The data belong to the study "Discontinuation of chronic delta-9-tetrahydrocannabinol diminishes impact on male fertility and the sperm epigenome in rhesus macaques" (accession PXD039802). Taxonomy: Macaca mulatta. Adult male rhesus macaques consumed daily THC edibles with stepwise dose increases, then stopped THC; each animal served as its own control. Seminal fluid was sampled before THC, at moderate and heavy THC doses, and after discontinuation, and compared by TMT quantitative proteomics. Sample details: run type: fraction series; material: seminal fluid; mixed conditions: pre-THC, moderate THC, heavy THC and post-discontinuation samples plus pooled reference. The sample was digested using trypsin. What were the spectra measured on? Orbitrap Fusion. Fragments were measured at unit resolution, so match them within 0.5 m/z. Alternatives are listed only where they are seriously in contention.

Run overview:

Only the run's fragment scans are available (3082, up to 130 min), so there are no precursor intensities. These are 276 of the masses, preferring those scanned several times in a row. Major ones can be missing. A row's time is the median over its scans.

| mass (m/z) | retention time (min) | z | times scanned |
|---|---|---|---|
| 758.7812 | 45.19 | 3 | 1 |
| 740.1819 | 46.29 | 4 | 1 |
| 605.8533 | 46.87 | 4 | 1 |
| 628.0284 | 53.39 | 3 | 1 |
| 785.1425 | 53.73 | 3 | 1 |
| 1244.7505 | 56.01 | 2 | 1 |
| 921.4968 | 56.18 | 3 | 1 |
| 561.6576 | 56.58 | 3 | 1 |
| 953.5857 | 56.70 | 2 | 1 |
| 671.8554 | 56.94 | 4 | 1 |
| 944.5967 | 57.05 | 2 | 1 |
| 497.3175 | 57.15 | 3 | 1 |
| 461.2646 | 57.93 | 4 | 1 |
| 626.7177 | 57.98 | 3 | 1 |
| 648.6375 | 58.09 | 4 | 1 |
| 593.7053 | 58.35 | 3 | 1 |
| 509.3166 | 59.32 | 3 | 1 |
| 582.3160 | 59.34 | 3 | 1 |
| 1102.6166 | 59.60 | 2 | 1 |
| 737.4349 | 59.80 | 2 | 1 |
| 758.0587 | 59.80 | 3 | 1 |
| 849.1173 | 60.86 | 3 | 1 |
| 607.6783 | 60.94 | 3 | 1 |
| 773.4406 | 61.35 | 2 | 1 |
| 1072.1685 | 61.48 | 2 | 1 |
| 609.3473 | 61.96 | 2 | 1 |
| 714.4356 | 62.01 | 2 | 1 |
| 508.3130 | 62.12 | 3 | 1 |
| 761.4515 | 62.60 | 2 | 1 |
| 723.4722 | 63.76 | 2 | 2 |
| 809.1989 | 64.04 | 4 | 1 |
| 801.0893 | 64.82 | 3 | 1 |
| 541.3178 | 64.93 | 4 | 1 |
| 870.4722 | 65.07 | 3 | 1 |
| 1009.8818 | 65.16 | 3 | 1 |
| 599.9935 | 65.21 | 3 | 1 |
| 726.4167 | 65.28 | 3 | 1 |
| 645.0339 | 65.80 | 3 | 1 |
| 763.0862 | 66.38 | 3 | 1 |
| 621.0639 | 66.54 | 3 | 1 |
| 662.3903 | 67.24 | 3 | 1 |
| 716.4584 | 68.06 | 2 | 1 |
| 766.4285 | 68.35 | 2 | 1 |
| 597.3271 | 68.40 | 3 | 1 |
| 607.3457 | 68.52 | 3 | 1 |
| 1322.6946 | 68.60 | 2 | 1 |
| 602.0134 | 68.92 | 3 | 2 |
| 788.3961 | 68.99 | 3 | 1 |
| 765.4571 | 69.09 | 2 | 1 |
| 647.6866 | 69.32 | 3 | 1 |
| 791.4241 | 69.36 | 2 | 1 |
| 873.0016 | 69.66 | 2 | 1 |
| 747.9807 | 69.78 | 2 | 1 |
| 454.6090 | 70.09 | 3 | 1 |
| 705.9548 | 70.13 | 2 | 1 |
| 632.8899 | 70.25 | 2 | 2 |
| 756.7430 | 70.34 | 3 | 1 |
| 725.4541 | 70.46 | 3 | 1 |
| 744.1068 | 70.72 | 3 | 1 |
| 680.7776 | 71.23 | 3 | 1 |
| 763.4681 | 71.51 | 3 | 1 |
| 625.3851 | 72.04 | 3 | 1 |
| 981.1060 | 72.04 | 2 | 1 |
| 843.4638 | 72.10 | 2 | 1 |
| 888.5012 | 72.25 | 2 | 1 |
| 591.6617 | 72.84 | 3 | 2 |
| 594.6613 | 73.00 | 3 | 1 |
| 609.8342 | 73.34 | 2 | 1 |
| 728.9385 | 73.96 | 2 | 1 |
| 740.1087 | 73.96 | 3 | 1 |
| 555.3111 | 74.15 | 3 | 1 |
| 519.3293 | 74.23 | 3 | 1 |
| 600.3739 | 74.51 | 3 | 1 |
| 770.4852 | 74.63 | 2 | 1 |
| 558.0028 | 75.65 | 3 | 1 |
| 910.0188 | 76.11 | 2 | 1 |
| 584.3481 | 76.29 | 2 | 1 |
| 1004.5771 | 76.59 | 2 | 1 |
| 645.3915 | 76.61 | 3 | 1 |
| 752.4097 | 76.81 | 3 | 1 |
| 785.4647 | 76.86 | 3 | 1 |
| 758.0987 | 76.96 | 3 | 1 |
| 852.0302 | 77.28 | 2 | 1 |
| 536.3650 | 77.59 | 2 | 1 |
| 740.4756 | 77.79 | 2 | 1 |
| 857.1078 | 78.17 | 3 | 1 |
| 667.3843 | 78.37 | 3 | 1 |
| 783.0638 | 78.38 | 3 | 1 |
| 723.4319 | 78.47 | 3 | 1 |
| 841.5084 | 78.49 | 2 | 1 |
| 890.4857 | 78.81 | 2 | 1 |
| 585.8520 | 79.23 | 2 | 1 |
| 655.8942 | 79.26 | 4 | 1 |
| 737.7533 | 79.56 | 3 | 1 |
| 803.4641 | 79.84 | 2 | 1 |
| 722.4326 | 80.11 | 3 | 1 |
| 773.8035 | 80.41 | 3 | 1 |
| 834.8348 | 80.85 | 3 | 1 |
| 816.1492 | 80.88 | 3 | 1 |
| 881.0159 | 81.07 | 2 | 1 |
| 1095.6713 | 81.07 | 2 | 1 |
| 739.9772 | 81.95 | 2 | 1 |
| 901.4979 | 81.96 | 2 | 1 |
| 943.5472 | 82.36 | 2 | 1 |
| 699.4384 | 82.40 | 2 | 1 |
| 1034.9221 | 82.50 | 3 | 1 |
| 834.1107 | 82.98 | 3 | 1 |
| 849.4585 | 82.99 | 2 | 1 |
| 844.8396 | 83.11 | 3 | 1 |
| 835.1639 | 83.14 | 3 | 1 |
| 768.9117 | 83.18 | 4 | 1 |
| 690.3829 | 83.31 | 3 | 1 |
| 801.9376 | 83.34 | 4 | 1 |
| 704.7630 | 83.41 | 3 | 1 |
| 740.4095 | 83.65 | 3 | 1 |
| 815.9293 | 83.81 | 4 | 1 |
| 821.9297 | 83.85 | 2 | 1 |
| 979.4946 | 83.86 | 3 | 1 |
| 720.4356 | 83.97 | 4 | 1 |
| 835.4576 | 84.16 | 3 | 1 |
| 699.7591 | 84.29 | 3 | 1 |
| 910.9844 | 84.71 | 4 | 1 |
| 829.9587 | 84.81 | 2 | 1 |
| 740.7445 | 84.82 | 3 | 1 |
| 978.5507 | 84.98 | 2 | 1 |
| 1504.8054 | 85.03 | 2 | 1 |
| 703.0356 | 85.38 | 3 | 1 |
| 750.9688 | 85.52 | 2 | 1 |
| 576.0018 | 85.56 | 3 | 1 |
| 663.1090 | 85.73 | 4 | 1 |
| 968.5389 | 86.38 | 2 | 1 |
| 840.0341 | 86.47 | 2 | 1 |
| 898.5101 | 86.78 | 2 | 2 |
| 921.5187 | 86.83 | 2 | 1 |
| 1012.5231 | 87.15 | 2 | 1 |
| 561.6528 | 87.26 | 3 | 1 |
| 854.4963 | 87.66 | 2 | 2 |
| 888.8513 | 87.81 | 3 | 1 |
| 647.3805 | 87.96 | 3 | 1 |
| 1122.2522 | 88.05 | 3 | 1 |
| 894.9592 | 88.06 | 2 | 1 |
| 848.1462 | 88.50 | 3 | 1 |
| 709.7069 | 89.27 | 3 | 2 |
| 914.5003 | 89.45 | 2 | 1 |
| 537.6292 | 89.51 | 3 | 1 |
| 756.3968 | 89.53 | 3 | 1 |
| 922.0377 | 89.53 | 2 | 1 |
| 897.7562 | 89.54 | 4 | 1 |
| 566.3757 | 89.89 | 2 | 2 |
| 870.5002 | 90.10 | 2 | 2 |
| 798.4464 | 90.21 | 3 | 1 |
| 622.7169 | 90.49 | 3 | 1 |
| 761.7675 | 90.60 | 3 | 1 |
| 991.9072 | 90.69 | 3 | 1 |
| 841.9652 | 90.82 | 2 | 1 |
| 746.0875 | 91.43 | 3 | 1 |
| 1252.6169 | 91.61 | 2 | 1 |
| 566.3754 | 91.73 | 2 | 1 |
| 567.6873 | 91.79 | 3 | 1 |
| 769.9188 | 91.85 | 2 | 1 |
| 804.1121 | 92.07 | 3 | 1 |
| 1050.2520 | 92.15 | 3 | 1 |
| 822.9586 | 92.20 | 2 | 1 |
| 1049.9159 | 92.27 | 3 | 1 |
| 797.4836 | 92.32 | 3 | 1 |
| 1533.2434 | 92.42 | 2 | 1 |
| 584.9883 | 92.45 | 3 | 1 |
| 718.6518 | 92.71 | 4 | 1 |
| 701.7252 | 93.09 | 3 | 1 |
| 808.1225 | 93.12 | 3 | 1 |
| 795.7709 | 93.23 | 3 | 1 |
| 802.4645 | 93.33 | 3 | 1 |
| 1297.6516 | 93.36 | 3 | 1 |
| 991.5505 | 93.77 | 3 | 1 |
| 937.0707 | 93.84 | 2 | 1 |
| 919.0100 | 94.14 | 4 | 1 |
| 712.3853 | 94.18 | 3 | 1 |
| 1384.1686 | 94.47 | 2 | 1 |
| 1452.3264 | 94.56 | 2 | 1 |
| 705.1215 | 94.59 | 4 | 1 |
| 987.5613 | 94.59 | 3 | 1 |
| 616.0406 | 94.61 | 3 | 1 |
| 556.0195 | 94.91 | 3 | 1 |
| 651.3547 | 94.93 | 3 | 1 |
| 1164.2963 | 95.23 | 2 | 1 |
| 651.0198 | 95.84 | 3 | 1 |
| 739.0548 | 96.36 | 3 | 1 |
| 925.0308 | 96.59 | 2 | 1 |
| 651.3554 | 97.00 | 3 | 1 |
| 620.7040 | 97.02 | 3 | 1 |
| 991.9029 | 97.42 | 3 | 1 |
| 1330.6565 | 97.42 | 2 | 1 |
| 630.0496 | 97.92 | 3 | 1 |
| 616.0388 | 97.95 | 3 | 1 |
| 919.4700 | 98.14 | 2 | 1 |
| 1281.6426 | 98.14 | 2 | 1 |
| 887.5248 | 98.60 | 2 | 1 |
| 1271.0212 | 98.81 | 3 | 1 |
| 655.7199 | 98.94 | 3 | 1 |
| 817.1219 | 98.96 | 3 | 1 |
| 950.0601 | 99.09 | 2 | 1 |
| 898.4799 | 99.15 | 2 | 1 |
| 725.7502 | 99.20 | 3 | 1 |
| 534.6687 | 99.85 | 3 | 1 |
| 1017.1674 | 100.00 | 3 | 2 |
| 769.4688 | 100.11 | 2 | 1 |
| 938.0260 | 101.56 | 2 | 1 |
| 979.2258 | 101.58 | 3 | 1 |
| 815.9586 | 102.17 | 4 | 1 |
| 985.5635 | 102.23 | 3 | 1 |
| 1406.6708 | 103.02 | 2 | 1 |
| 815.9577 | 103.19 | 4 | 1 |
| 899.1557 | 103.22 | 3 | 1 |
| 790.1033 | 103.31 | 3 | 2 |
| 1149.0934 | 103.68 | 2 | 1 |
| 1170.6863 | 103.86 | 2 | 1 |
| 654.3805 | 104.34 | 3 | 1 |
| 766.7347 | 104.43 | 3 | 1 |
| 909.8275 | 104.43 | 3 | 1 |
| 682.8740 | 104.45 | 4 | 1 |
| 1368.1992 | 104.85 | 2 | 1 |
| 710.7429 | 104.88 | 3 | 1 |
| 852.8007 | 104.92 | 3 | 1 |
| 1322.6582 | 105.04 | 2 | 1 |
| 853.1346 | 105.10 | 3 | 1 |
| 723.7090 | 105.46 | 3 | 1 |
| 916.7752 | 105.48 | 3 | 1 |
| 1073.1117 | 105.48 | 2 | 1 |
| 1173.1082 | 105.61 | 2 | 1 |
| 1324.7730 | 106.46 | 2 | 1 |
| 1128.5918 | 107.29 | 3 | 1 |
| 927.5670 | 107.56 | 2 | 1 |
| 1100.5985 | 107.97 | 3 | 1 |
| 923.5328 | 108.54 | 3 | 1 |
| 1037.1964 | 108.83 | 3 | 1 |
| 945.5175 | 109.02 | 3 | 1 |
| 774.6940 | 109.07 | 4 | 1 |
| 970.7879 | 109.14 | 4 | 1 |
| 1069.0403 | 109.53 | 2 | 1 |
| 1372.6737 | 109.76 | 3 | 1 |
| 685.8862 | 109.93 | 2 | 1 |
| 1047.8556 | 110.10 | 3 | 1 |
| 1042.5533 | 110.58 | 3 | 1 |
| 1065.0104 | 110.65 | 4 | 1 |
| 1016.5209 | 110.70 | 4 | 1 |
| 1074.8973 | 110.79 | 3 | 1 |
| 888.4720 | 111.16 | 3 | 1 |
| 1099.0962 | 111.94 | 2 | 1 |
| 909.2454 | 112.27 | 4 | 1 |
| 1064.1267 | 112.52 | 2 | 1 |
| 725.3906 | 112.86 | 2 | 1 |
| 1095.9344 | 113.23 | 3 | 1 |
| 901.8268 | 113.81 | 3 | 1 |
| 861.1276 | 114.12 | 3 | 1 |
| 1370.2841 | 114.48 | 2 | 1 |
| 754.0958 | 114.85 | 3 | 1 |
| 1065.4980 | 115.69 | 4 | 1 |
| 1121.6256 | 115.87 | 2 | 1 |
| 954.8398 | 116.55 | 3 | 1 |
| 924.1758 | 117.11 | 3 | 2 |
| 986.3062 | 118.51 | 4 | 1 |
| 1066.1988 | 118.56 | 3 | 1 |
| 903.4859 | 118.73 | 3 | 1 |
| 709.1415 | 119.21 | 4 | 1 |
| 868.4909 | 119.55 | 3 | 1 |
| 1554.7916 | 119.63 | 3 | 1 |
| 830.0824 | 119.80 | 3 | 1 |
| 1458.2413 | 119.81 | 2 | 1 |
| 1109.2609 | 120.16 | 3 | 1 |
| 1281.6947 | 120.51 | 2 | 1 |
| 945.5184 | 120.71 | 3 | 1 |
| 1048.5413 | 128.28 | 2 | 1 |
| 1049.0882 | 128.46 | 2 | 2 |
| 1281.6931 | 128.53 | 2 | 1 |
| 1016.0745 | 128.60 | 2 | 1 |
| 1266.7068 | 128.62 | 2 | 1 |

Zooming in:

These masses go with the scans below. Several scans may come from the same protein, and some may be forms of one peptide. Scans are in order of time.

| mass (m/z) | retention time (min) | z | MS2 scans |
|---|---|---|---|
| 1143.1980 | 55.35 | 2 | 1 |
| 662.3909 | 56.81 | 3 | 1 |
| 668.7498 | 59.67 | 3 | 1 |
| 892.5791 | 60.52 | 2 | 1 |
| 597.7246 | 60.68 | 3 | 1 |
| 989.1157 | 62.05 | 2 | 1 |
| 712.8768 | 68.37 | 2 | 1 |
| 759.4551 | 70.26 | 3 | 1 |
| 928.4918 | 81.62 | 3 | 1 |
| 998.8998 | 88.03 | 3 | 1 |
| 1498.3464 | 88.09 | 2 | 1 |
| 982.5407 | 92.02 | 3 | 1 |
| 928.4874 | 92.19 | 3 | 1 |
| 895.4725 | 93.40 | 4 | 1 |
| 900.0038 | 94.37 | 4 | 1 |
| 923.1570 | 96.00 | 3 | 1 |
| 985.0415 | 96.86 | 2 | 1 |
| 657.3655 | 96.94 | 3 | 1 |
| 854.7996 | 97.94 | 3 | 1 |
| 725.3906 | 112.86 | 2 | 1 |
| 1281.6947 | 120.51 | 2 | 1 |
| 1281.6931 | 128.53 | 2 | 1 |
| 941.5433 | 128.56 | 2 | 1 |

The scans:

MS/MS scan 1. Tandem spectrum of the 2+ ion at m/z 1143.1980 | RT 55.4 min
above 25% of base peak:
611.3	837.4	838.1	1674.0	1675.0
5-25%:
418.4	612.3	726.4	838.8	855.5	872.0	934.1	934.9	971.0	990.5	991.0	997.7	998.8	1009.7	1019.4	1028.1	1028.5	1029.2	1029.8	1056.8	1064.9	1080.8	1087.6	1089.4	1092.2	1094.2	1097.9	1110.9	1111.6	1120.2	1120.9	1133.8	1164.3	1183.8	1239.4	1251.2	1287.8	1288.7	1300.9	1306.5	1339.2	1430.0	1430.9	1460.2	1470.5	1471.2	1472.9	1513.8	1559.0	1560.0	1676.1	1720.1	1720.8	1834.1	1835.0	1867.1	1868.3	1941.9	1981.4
First choice: [TMTpro]-IFK[TMTpro]K[TMTpro]EDC[Carbamidomethyl]K[TMTpro] isolated at M+1
How sure: 99%
Protein: Beta-microseminoprotein (MSMB, P25142)
Peak assignments:
418.4  b1+
611.3  y2+
612.3  y2+ iso1
726.4  y3+
837.4  b6++ or y4-H2O+
855.5  y4+
934.1  y7++
997.7  b3+
998.8  b3+ iso1
1133.8  precursor-H2O++
1287.8  y5+
1288.7  y5+ iso1
1430.0  b4+
1430.9  b4+ iso1
1559.0  b5+
1560.0  b5+ iso1
1674.0  b6+
1675.0  b6+ iso1
1720.1  y6+
1834.1  b7+
1867.1  y7+
1868.3  y7+ iso1

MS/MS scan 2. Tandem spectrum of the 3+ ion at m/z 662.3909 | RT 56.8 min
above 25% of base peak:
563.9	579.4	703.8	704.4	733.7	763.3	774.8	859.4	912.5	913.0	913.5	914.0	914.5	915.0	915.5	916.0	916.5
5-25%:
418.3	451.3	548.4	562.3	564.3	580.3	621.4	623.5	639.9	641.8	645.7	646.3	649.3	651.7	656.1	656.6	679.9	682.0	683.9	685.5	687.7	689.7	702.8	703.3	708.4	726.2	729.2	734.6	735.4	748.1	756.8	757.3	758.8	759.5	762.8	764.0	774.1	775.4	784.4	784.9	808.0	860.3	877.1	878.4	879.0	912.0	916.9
First choice: [TMTpro]-LYYDK[TMTpro]DQK[TMTpro]
How sure: 99%
Protein: Carbonic anhydrase (CA4, F6PNY6)
Peak assignments:
418.3  b1+
451.3  y1+
563.9  y4++
579.4  y2+
580.3  y2+ iso1
621.4  y5++
646.3  b5++
656.6  precursor-H2O+++
702.8  y6++
703.8  b6++
784.4  y7++
859.4  b4+
860.3  b4+ iso1

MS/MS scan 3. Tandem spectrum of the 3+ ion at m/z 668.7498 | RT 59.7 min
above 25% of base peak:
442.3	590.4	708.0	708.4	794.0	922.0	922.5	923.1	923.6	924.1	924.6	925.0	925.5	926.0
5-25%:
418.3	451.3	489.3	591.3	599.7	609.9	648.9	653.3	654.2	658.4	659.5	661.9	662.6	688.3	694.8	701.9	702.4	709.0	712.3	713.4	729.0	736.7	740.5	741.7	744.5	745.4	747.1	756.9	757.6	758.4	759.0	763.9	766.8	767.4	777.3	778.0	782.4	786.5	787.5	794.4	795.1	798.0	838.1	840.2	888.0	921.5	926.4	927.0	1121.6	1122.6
First choice: [TMTpro]-IATPVGYDK[TMTpro]K[TMTpro]
How sure: 99%
Protein: Beta-microseminoprotein (MSMB, P25142)
Peak assignments:
418.3  b1+
442.3  y2++
451.3  y1+
489.3  b2+
590.4  b3+
591.3  b3+ iso1
609.9  y5++
708.0  y7++
758.4  y8++
786.5  b5+
787.5  b5+ iso1
794.0  y9++
1121.6  b8+
1122.6  b8+ iso1

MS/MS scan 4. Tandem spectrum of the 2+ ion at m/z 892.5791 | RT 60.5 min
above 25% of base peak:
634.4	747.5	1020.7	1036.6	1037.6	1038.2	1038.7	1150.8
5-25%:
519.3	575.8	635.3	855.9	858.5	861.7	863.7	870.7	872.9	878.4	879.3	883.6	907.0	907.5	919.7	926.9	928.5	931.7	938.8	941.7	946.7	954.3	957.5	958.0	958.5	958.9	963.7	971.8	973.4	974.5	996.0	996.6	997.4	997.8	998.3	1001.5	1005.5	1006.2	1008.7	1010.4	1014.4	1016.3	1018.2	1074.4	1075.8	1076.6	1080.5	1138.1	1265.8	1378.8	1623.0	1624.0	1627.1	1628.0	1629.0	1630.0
First choice: [TMTpro]-TLDIPGK[TMTpro]K[TMTpro]
How sure: 95%
Protein: VWFA domain-containing protein (LOC715292, F6Q2F7)
Peak assignments:
519.3  b2+
634.4  b3+
635.3  b3+ iso1
747.5  b4+
883.6  y2+
1020.7  y4-NH3+
1037.6  y4+
1150.8  y5+
1265.8  y6+
1378.8  y7+

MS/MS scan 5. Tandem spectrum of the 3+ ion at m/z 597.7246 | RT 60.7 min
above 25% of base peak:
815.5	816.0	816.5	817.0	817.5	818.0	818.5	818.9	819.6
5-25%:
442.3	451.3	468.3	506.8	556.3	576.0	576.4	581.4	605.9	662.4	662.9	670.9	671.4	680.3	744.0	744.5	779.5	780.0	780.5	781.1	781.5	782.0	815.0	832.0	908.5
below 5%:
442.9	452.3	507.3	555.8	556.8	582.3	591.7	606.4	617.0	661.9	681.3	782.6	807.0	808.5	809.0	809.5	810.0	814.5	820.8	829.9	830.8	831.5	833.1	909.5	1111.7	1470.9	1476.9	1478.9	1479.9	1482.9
First choice: [TMTpro]-YIVVEK[TMTpro]K[TMTpro]
How sure: 90%
Protein: Beta-microseminoprotein (MSMB, P25142)
Peak assignments:
451.3  y1+
452.3  y1+ iso1
468.3  b1+
506.8  y3++
556.3  y4++
581.4  b2+
582.3  b2+ iso1
605.9  y5++
662.9  y6++
670.9  b6++
680.3  b3+
681.3  b3+ iso1
779.5  b4+
908.5  b5+
909.5  b5+ iso1
1111.7  y4+

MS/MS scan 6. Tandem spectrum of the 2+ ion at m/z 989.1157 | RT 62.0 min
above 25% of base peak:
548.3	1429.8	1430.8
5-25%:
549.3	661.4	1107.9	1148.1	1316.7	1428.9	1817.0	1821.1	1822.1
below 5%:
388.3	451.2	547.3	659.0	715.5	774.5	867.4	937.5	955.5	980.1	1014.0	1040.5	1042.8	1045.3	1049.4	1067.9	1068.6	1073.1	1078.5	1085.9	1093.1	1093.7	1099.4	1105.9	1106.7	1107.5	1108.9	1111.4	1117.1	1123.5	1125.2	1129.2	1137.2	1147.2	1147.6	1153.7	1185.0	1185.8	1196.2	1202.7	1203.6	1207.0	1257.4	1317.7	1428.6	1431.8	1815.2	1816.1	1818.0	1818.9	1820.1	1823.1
First choice: [TMTpro]-SK[TMTpro]SEYLIPK[TMTpro]
How sure: 99%
Protein: VWFA domain-containing protein (LOC715292, F6Q2F7)
Peak assignments:
451.2  y1+
548.3  y2+
549.3  y2+ iso1
661.4  y3+
774.5  y4+
937.5  y5+
980.1  precursor-H2O++
1040.5  b4+
1153.7  y7+
1203.6  b5+
1316.7  b6+
1317.7  b6+ iso1
1429.8  b7+
1430.8  b7+ iso1

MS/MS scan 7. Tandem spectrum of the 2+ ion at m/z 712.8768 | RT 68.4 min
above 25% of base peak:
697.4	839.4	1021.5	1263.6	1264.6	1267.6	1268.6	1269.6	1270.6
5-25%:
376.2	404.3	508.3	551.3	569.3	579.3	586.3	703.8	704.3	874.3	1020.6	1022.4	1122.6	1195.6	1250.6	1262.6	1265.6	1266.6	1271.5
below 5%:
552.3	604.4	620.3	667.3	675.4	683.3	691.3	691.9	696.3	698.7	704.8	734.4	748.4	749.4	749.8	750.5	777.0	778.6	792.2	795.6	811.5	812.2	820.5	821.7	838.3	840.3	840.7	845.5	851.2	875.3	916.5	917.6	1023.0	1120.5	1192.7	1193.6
First choice: [TMTpro]-VFC[Carbamidomethyl]QPWQR
How sure: 98%
Protein: Group XIIA secretory phospholipase A2 (CFI, F7HTT9)
Peak assignments:
376.2  a1+
404.3  b1+
551.3  b2+
552.3  b2+ iso1
569.3  y4-NH3+
586.3  y4+
683.3  a3+
703.8  precursor-H2O++
811.5  a4+
839.4  b4+
840.3  b4+ iso1
874.3  y6+
875.3  y6+ iso1
1021.5  y7+
1022.4  y7+ iso1
1122.6  b6+
1250.6  b7+

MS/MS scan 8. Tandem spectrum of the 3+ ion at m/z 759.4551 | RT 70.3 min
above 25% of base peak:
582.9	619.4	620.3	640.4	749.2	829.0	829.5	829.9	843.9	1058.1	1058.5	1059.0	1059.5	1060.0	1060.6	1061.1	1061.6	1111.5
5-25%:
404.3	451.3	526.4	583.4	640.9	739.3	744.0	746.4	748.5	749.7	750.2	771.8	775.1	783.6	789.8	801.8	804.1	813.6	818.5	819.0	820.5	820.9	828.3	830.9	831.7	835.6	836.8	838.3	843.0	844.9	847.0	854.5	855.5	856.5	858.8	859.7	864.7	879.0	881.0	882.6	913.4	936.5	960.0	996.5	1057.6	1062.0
First choice: [TMTpro]-VYSLNDDLK[TMTpro]PAK[TMTpro] isolated at M+1
How sure: 99%
Protein: Complement C5 (C5, F7GHV1)
Peak assignments:
404.3  b1+
451.3  y1+
582.9  y5++
619.4  y3+
620.3  y3+ iso1
640.4  y6++
829.0  b9++
936.5  y11++
996.5  b6+
1111.5  b7+

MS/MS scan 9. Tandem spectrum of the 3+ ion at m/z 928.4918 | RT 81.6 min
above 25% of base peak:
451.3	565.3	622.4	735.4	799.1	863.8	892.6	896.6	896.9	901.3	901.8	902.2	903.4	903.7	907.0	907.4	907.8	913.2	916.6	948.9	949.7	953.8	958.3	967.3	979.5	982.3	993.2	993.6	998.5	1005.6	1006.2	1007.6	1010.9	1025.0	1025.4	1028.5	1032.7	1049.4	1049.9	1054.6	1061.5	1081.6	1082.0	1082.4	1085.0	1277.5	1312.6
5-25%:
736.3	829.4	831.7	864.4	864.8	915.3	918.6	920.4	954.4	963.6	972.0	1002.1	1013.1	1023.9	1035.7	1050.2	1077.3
First choice: [TMTpro]-QTWTVQNN[Deamidated]GHSVM[Oxidation]MLLGNK[TMTpro]
How sure: 65%
Other candidates: [TMTpro]-QTWTVQ[Deamidated]NNGHSVM[Oxidation]MLLGNK[TMTpro] 20%; [TMTpro]-QTWTVQN[Deamidated]NGHSVM[Oxidation]MLLGNK[TMTpro] 10%
Too few site-determining ions to place the modification firmly.
Protein: Carbonic anhydrase (CA4, F6PNY6)
Peak assignments under the best match:
451.3  y1+
565.3  y2+
622.4  y3+
735.4  y4+
829.4  b12++
920.4  b5+
979.5  y6+
982.3  y15++
1025.0  b15++
1032.7  y16++
1082.0  b16++
1277.5  b8+
1312.6  y9+

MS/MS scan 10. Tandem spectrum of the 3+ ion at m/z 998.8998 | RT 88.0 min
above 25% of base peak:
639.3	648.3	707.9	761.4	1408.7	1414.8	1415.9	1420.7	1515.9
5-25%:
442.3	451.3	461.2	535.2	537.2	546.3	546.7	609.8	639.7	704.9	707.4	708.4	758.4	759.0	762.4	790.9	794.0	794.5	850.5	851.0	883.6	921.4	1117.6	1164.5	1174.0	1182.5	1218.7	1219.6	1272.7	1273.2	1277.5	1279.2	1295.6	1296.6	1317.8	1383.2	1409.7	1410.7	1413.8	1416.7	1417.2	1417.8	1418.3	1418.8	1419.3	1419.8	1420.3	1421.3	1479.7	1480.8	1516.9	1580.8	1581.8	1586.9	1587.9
Against scan 3, the neutral mass is about 990.45 Da heavier. Shared peaks include scan 3's y1+, y2++, y5++, y7++, y8++ and y9++. Shifted by that mass: that scan's b1+ to 1408.7 (b9+ here), b2+ to 1479.7 (b10+ here), b3+ to 1580.8 (b11+ here).
First choice: [TMTpro]-TEIIC[Carbamidomethyl]C[Carbamidomethyl]TLIATPVGYDK[TMTpro]K[TMTpro]
How sure: 99%
Protein: Beta-microseminoprotein (MSMB, P25142)
Peak assignments:
442.3  y2++
451.3  y1+
535.2  b2+
609.8  y5++
648.3  b3+
704.9  b9++
707.9  y7++
758.4  y8++
761.4  b4+
762.4  b4+ iso1
790.9  b11++
794.0  y9++
850.5  y10++
883.6  y2+
921.4  b5+
1117.6  y14++
1164.5  b7-H2O+
1174.0  y15++
1182.5  b7+
1218.7  y5+
1219.6  y5+ iso1
1273.2  b17++
1277.5  b8-H2O+
1295.6  b8+
1296.6  b8+ iso1
1317.8  y6+
1408.7  b9+
1409.7  b9+ iso1
1414.8  y7+
1415.9  y7+ iso1
1479.7  b10+
1480.8  b10+ iso1
1515.9  y8+
1516.9  y8+ iso1
1580.8  b11+
1581.8  b11+ iso1
1586.9  y9+
1587.9  y9+ iso1

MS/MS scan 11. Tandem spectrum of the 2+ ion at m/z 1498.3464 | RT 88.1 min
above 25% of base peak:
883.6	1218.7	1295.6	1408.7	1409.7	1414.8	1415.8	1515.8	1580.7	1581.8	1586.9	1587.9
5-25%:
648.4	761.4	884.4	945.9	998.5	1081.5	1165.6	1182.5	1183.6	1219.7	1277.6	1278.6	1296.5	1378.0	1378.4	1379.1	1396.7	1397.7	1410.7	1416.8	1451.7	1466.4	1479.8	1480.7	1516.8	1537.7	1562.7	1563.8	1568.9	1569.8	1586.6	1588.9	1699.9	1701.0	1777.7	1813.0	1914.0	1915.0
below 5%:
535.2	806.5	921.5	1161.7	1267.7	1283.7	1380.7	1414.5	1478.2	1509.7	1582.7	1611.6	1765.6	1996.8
First choice: [TMTpro]-TEIIC[Carbamidomethyl]C[Carbamidomethyl]TLIATPVGYDK[TMTpro]K[TMTpro] isolated at M+1
How sure: 99%
Protein: Beta-microseminoprotein (MSMB, P25142)
Peak assignments:
535.2  b2+
648.4  b3+
761.4  b4+
883.6  y2+
884.4  y2+ iso1
921.5  b5+
998.5  y3+
1081.5  b6+
1161.7  y4+
1182.5  b7+
1183.6  b7+ iso1
1218.7  y5+
1219.7  y5+ iso1
1267.7  a8+
1277.6  b8-H2O+
1295.6  b8+
1296.5  b8+ iso1
1380.7  a9+
1397.7  y7-NH3+
1408.7  b9+
1409.7  b9+ iso1
1414.8  y7+
1415.8  y7+ iso1
1451.7  a10+
1479.8  b10+
1480.7  b10+ iso1
1515.8  y8+
1516.8  y8+ iso1
1562.7  b11-H2O+
1563.8  b11-H2O+ iso1
1568.9  y9-H2O+
1569.8  y9-NH3+
1580.7  b11+
1581.8  b11+ iso1
1586.9  y9+
1587.9  y9+ iso1
1699.9  y10+
1701.0  y10+ iso1
1813.0  y11+
1914.0  y12+
1915.0  y12+ iso1

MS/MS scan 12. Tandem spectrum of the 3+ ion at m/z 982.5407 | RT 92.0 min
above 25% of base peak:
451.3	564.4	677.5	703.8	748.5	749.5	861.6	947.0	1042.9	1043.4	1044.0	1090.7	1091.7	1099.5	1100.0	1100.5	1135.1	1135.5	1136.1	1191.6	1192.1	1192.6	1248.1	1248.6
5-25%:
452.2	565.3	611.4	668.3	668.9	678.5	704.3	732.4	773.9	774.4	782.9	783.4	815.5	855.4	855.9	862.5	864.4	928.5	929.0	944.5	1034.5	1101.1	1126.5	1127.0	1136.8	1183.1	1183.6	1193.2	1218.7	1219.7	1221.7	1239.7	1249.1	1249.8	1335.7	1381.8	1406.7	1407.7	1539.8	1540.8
First choice: [TMTpro]-IIFHENYNAGTYQNDIALIK[TMTpro]
How sure: 99%
Protein: Group XIIA secretory phospholipase A2 (CFI, F7HTT9)
Peak assignments:
451.3  y1+
452.2  y1+ iso1
564.4  y2+
565.3  y2+ iso1
611.4  b7++
668.3  b8++
677.5  y3+
703.8  b9++
732.4  b10++
748.5  y4+
749.5  y4+ iso1
773.9  b11-H2O++
782.9  b11++
815.5  b4+
861.6  y5+
862.5  y5+ iso1
864.4  b12++
929.0  b13++
944.5  b5+ or y14++
1043.4  b15++
1090.7  y7+
1091.7  y7+ iso1
1100.0  b16++
1135.5  b17++
1183.1  b18-NH3++ or b18-H2O++
1192.1  b18++
1218.7  y8+
1219.7  y8+ iso1
1221.7  b7+
1248.6  b19++
1335.7  b8+
1381.8  y9+
1406.7  b9+
1407.7  b9+ iso1
1539.8  y11+
1540.8  y11+ iso1

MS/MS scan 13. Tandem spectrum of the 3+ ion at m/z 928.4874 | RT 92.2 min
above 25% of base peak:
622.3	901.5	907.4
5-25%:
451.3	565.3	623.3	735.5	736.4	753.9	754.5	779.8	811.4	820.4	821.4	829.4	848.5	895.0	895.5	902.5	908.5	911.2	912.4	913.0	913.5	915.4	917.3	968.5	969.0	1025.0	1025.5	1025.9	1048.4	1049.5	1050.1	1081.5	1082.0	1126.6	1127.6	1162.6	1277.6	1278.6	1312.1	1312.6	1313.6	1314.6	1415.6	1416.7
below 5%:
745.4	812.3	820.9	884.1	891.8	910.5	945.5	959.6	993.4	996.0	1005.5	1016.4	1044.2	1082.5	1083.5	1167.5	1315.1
First choice: [TMTpro]-QTWTVQNN[Deamidated]GHSVMM[Oxidation]LLGNK[TMTpro]
How sure: 95%
Protein: Carbonic anhydrase (CA4, F6PNY6)
Peak assignments:
451.3  y1+
565.3  y2+
622.3  y3+
623.3  y3+ iso1
735.5  y4+
736.4  b10++
753.9  y11++
779.8  b11++
811.4  y12++
829.4  b12++
848.5  y5+
895.0  b13++
968.5  b14++
1025.0  b15++
1081.5  b16++
1126.6  y7+
1127.6  y7+ iso1
1162.6  b7+
1277.6  b8+
1278.6  b8+ iso1
1312.6  y9+
1313.6  y9+ iso1

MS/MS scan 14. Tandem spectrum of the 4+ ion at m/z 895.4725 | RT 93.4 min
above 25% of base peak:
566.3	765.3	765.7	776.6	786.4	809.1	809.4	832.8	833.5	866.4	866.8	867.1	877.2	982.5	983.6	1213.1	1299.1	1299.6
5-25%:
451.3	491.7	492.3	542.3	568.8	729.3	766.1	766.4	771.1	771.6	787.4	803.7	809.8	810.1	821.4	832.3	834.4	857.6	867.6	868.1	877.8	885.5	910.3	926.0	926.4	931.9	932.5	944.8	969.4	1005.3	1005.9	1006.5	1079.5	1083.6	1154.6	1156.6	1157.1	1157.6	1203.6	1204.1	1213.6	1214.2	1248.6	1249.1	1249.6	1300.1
First choice: [TMTpro]-C[Carbamidomethyl]TC[Carbamidomethyl]YK[TMTpro]TEIIC[Carbamidomethyl]C[Carbamidomethyl]TLIATPVGYDK[TMTpro]
How sure: 99%
Protein: Beta-microseminoprotein (MSMB, P25142)
Peak assignments:
451.3  y1+
491.7  y6++
542.3  y7++
566.3  y2+
729.3  y3+
776.6  b7++
786.4  y4+
787.4  y4+ iso1
821.4  y12++
832.8  b8++
885.5  y5+
969.4  b10++
982.5  y6+
983.6  y6+ iso1
1083.6  y7+
1154.6  y8+
1156.6  b13++
1204.1  b14-H2O++
1213.1  b14++
1248.6  b15++
1299.6  b16++

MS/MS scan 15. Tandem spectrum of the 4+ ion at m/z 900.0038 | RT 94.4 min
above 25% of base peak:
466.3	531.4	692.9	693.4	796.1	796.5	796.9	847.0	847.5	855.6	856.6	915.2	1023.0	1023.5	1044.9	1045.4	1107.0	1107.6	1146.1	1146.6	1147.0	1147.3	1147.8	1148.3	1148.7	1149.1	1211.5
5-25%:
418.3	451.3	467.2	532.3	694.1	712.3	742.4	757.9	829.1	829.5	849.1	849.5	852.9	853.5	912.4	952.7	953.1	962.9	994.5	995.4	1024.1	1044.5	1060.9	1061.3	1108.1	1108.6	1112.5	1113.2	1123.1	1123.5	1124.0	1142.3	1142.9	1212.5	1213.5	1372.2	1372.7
First choice: [TMTpro]-IIPNLPK[TMTpro]PEVK[TMTpro]EDVAEAEMDGFSR
How sure: 95%
Protein: VWFA domain-containing protein (LOC715292, F6Q2F7)
Peak assignments:
418.3  b1+
466.3  y4+
467.2  y4+ iso1
531.4  b2+
532.3  b2+ iso1
692.9  b7++
712.3  y6+
742.4  b4+
796.5  b13+++
829.5  b14+++
855.6  b5+
856.6  b5+ iso1
912.4  y8+
915.2  y19+++
952.7  b6+
962.9  b18+++
1023.0  y22+++
1044.9  b20+++
1060.9  y23+++
1112.5  y10+
1211.5  y11+
1212.5  y11+ iso1
1372.2  y19++

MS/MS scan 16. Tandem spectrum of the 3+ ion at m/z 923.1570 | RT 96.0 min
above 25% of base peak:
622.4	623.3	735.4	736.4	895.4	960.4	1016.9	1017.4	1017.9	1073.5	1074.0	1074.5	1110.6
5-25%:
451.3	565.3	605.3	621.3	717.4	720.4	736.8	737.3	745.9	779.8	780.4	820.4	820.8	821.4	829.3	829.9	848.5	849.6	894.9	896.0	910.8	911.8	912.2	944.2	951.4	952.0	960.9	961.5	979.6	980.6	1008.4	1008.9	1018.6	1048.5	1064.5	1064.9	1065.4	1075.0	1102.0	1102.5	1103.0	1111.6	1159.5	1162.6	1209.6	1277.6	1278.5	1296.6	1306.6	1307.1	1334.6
Compared with scan 13, this peptide measures about 15.99 Da lighter. Shared peaks include that scan's b11++, b12++, b13++, y1+, y2+, y3+, y4+ and y5+. Shifted by that mass, divided by the ion's charge: scan 13's b14++ to 960.4, b15++ to 1016.9, y7+ to 1110.6, y9+ to 1296.6, y11++ to 745.9.
First choice: [TMTpro]-QTWTVQNN[Deamidated]GHSVMMLLGNK[TMTpro]
How sure: 95%
Protein: Carbonic anhydrase (CA4, F6PNY6)
Peak assignments:
451.3  y1+
565.3  y2+
605.3  y3-NH3+ or y8++
622.4  y3+
623.3  y3+ iso1
717.4  y10++ or y4-H2O+
720.4  b3+
735.4  y4+
736.8  b10++ or y11-H2O++
745.9  y11++
779.8  b11++
820.4  b12-H2O++
829.3  b12++
848.5  y5+
849.6  y5+ iso1
895.4  b13++
951.4  b14-H2O++
960.4  b14++
979.6  y6+
980.6  y6+ iso1
1016.9  b15++
1048.5  b6+
1064.5  b16-H2O++
1074.0  b16++
1102.0  b17++
1110.6  y7+
1111.6  y7+ iso1
1162.6  b7+
1209.6  y8+
1277.6  b8+
1278.5  b8+ iso1
1296.6  y9+
1334.6  b9+

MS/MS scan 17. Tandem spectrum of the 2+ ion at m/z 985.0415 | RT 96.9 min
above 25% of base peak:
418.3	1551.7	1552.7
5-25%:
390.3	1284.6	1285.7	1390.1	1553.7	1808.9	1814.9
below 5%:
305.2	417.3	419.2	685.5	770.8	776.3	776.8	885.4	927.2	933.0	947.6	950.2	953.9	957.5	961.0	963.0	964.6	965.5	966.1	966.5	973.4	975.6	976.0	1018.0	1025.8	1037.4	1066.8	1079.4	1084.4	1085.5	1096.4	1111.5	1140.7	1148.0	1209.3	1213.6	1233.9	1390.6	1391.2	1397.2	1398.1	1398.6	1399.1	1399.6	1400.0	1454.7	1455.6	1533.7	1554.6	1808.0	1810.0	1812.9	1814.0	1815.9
First choice: [TMTpro]-IPGIAETGTWTYSLR
How sure: 90%
Protein: VWFA domain-containing protein (LOC715292, F6Q2F7)
Peak assignments:
390.3  a1+
418.3  b1+
419.2  b1+ iso1
685.5  b4+
966.5  y8-NH3+
976.0  precursor-H2O++
1084.4  y9+
1213.6  y10+
1284.6  y11+
1285.7  y11+ iso1
1454.7  y13+
1533.7  y14-H2O+
1551.7  y14+
1552.7  y14+ iso1

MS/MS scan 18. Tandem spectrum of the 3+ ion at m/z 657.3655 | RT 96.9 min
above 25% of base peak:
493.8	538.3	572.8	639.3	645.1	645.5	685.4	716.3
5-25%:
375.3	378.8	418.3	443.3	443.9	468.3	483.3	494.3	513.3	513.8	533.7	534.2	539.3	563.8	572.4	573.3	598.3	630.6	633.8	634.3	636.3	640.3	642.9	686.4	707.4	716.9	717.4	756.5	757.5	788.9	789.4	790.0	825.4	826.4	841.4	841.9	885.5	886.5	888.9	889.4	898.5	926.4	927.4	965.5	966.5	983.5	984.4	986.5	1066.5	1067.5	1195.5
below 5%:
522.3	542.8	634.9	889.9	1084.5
First choice: [TMTpro]-IPGIAETGTWTYSLR isolated at M+1
How sure: 99%
Protein: VWFA domain-containing protein (LOC715292, F6Q2F7)
Peak assignments:
375.3  y3+
418.3  b1+
483.3  y8-H2O++
493.8  b7++
513.3  b8-H2O++
522.3  b8++
538.3  y4+
539.3  y4+ iso1
542.8  y9++
563.8  b9-H2O++
572.4  b3+
572.8  b9++
598.3  y10-H2O++
633.8  y11-H2O++
639.3  y5+
640.3  y5+ iso1
642.9  y11++
685.4  b4+
686.4  b4+ iso1
707.4  b11-H2O++
716.3  b11++
756.5  b5+
757.5  b5+ iso1
788.9  b12-H2O++
825.4  y6+
826.4  y6+ iso1
841.4  b13++
885.5  b6+
886.5  b6+ iso1
926.4  y7+
927.4  y7+ iso1
965.5  y8-H2O+
966.5  y8-H2O+ iso1
983.5  y8+
984.4  y8+ iso1
986.5  b7+
1066.5  y9-H2O+
1067.5  y9-H2O+ iso1
1084.5  y9+
1195.5  y10-H2O+

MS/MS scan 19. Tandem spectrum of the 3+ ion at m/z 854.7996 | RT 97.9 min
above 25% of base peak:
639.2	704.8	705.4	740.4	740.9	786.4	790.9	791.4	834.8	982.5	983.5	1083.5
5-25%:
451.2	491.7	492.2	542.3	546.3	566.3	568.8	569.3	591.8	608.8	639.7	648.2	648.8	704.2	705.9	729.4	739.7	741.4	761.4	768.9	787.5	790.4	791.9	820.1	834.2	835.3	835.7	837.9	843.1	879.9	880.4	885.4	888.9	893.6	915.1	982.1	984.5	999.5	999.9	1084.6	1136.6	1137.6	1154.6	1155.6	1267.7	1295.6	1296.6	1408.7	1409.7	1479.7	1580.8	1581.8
Compared with scan 10, the neutral mass is about 432.30 Da lighter. The peaks in common include scan 10's b4+, b8+, b9+, b9++, b10+, b11+, b11++ and y1+. Shifted by that mass, divided by the ion's charge: that scan's y5+ to 786.4 (y4+ here), y6+ to 885.4 (y5+ here), y7+ to 982.5 (y6+ here), y7++ to 491.7 (y6++ here), y8+ to 1083.5 (y7+ here).
First choice: [TMTpro]-TEIIC[Carbamidomethyl]C[Carbamidomethyl]TLIATPVGYDK[TMTpro]
How sure: 99%
Protein: Beta-microseminoprotein (MSMB, P25142)
Peak assignments:
451.2  y1+
491.7  y6++
542.3  y7++
566.3  y2+
568.8  y8-H2O++
591.8  b7++
639.2  b8-H2O++
648.8  b8++
704.8  b9++
729.4  y3+
740.4  b10++
761.4  b4+
786.4  y4+
787.5  y4+ iso1
790.9  b11++
879.9  b13-H2O++
885.4  y5+
888.9  b13++
982.5  y6+
983.5  y6+ iso1
999.5  b15++
1083.5  y7+
1084.6  y7+ iso1
1136.6  y8-H2O+
1137.6  y8-H2O+ iso1
1154.6  y8+
1155.6  y8+ iso1
1267.7  y9+
1295.6  b8+
1296.6  b8+ iso1
1408.7  b9+
1409.7  b9+ iso1
1479.7  b10+
1580.8  b11+
1581.8  b11+ iso1

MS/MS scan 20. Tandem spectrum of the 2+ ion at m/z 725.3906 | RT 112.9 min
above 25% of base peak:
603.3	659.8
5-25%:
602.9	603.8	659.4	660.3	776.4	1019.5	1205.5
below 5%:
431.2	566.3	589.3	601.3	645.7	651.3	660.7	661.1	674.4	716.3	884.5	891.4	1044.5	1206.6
First choice: [TMTpro]-TC[Carbamidomethyl]PIDQWIL
How sure: 90%
Protein: Beta-microseminoprotein (MSMB, P25142)
Peak assignments:
431.2  y3+
566.3  b2+
674.4  y5+
716.3  precursor-H2O++
776.4  b4+
884.5  y7+
891.4  b5+
1019.5  b6+
1044.5  y8+
1205.5  b7+
1206.6  b7+ iso1

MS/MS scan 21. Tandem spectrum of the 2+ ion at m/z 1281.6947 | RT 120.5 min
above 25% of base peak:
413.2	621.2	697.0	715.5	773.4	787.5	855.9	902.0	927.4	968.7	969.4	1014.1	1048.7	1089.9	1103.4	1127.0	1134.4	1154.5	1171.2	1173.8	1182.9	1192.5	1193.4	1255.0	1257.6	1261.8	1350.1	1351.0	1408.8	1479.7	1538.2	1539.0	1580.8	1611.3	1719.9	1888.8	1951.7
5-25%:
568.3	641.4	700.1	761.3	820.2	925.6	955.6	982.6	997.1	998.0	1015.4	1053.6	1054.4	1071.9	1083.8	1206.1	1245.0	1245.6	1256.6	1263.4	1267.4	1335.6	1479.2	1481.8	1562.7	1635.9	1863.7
The same neutral mass as scan 19, at another charge, but 23 min later. Recurring here: that scan's b4+, b9+, b10+, b11+, y6+, y7+ and y8+.
First choice: [TMTpro]-TEIIC[Carbamidomethyl]C[Carbamidomethyl]TLIATPVGYDK[TMTpro]
How sure: 99%
Protein: Beta-microseminoprotein (MSMB, P25142)
Peak assignments:
761.3  b4+
982.6  y6+
1053.6  a6+
1083.8  y7+
1154.5  y8+
1408.8  b9+
1479.7  b10+
1481.8  y11+
1562.7  b11-H2O+
1580.8  b11+

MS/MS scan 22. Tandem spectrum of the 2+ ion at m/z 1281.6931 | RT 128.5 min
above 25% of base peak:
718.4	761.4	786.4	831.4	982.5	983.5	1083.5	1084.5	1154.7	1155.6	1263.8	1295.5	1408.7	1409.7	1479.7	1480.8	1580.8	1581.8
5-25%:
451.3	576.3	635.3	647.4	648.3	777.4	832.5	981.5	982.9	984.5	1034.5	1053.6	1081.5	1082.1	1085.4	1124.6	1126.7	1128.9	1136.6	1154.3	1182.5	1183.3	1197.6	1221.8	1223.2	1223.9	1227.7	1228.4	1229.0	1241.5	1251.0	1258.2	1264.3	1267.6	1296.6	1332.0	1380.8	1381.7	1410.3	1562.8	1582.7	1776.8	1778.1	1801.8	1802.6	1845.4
The same precursor as scan 21, but 8 min later. Shared peaks include that scan's b4+, b9+, b10+, b11+, y6+, y7+ and y8+.
First choice: [TMTpro]-TEIIC[Carbamidomethyl]C[Carbamidomethyl]TLIATPVGYDK[TMTpro]
How sure: 99%
Protein: Beta-microseminoprotein (MSMB, P25142)
Peak assignments:
451.3  y1+
648.3  b3+
761.4  b4+
786.4  y4+
982.5  y6+
1081.5  b6+
1083.5  y7+
1084.5  y7+ iso1
1136.6  y8-H2O+
1154.7  y8+
1155.6  y8+ iso1
1182.5  b7+
1183.3  b7+ iso1
1267.6  y9+
1295.5  b8+
1296.6  b8+ iso1
1380.8  y10+
1381.7  y10+ iso1
1408.7  b9+
1409.7  b9+ iso1
1479.7  b10+
1480.8  b10+ iso1
1562.8  b11-H2O+
1580.8  b11+
1581.8  b11+ iso1
1776.8  b13+
1801.8  y13+
1802.6  y13+ iso1

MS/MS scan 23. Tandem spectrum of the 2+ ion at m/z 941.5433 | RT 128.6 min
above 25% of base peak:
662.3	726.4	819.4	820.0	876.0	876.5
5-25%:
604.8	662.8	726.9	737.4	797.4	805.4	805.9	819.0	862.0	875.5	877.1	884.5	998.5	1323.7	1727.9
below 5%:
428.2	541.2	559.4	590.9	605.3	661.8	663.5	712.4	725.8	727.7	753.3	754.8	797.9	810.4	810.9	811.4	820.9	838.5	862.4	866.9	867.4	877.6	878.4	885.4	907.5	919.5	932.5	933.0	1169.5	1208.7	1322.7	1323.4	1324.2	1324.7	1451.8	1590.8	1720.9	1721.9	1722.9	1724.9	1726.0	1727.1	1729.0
Relative to scan 20, this peptide measures about 432.31 Da heavier. Recurring here: scan 20's y7+. Moved by the same mass: that scan's b2+ to 998.5 (b3+ here), b4+ to 1208.7 (b5+ here), b5+ to 1323.7 (b6+ here), b6+ to 1451.8 (b7+ here).
First choice: [TMTpro]-K[TMTpro]TC[Carbamidomethyl]PIDQWIL
How sure: 99%
Protein: Beta-microseminoprotein (MSMB, P25142)
Peak assignments:
541.2  y4-H2O+
662.3  b6++
726.4  b7++
737.4  b1+
819.4  b8++
838.5  b2+
867.4  y7-NH3+
876.0  b9++
884.5  y7+
885.4  y7+ iso1
932.5  precursor-H2O++
998.5  b3+
1208.7  b5+
1323.7  b6+
1451.8  b7+

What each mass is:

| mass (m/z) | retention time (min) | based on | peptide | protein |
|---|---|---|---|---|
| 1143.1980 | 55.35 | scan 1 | [TMTpro]-IFK[TMTpro]K[TMTpro]EDC[Carbamidomethyl]K[TMTpro] isolated at M+1 | MSMB |
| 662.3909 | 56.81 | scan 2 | [TMTpro]-LYYDK[TMTpro]DQK[TMTpro] | CA4 |
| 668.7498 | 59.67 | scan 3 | [TMTpro]-IATPVGYDK[TMTpro]K[TMTpro] | MSMB |
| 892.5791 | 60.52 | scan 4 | [TMTpro]-TLDIPGK[TMTpro]K[TMTpro] | VWFA domain-containing protein (F6Q2F7) |
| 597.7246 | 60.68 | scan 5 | [TMTpro]-YIVVEK[TMTpro]K[TMTpro] | MSMB |
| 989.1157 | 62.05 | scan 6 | [TMTpro]-SK[TMTpro]SEYLIPK[TMTpro] | VWFA domain-containing protein (F6Q2F7) |
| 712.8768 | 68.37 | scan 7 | [TMTpro]-VFC[Carbamidomethyl]QPWQR | CFI |
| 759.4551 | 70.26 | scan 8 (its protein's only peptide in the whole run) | [TMTpro]-VYSLNDDLK[TMTpro]PAK[TMTpro] isolated at M+1 | Complement C5 (F7GHV1) (rests on one peptide) |
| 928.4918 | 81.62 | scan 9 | [TMTpro]-QTWTVQNN[Deamidated]GHSVM[Oxidation]MLLGNK[TMTpro] (site uncertain) | CA4 |
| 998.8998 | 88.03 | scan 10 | [TMTpro]-TEIIC[Carbamidomethyl]C[Carbamidomethyl]TLIATPVGYDK[TMTpro]K[TMTpro] | MSMB |
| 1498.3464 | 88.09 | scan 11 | [TMTpro]-TEIIC[Carbamidomethyl]C[Carbamidomethyl]TLIATPVGYDK[TMTpro]K[TMTpro] isolated at M+1 | MSMB |
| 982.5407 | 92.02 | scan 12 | [TMTpro]-IIFHENYNAGTYQNDIALIK[TMTpro] | CFI |
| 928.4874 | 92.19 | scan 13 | [TMTpro]-QTWTVQNN[Deamidated]GHSVMM[Oxidation]LLGNK[TMTpro] | CA4 |
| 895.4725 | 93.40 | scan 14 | [TMTpro]-C[Carbamidomethyl]TC[Carbamidomethyl]YK[TMTpro]TEIIC[Carbamidomethyl]C[Carbamidomethyl]TLIATPVGYDK[TMTpro] | MSMB |
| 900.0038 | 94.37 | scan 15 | [TMTpro]-IIPNLPK[TMTpro]PEVK[TMTpro]EDVAEAEMDGFSR | VWFA domain-containing protein (F6Q2F7) |
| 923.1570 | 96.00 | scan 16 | [TMTpro]-QTWTVQNN[Deamidated]GHSVMMLLGNK[TMTpro] | CA4 |
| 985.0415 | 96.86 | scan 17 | [TMTpro]-IPGIAETGTWTYSLR | VWFA domain-containing protein (F6Q2F7) |
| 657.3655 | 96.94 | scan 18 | [TMTpro]-IPGIAETGTWTYSLR isolated at M+1 | VWFA domain-containing protein (F6Q2F7) |
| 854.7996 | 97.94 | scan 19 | [TMTpro]-TEIIC[Carbamidomethyl]C[Carbamidomethyl]TLIATPVGYDK[TMTpro] | MSMB |
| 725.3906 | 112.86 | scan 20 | [TMTpro]-TC[Carbamidomethyl]PIDQWIL | MSMB |
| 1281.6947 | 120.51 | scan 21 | [TMTpro]-TEIIC[Carbamidomethyl]C[Carbamidomethyl]TLIATPVGYDK[TMTpro] | MSMB |
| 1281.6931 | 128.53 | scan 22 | [TMTpro]-TEIIC[Carbamidomethyl]C[Carbamidomethyl]TLIATPVGYDK[TMTpro] | MSMB |
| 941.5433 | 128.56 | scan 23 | [TMTpro]-K[TMTpro]TC[Carbamidomethyl]PIDQWIL | MSMB |

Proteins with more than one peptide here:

- Scans 1, 3, 5, 10, 11, 14, 19, 20, 21, 22 and 23: 8 peptides of Beta-microseminoprotein (MSMB, P25142). These scans cover residues 60-82, 87-101 and 105-114 of its 114 residues.
- Scans 2, 9, 13 and 16: 2 peptides of Carbonic anhydrase (CA4, F6PNY6). These scans cover residues 187-205 and 415-422 of its 471 residues.
- Scans 4, 6, 15, 17 and 18: 4 peptides of VWFA domain-containing protein (LOC715292, F6Q2F7). These scans cover residues 127-135, 536-543, 601-615 and 754-777 of its 944 residues.
- Scans 7 and 12: 2 peptides of Group XIIA secretory phospholipase A2 (CFI, F7HTT9). These scans cover residues 46-53 and 414-433 of its 630 residues.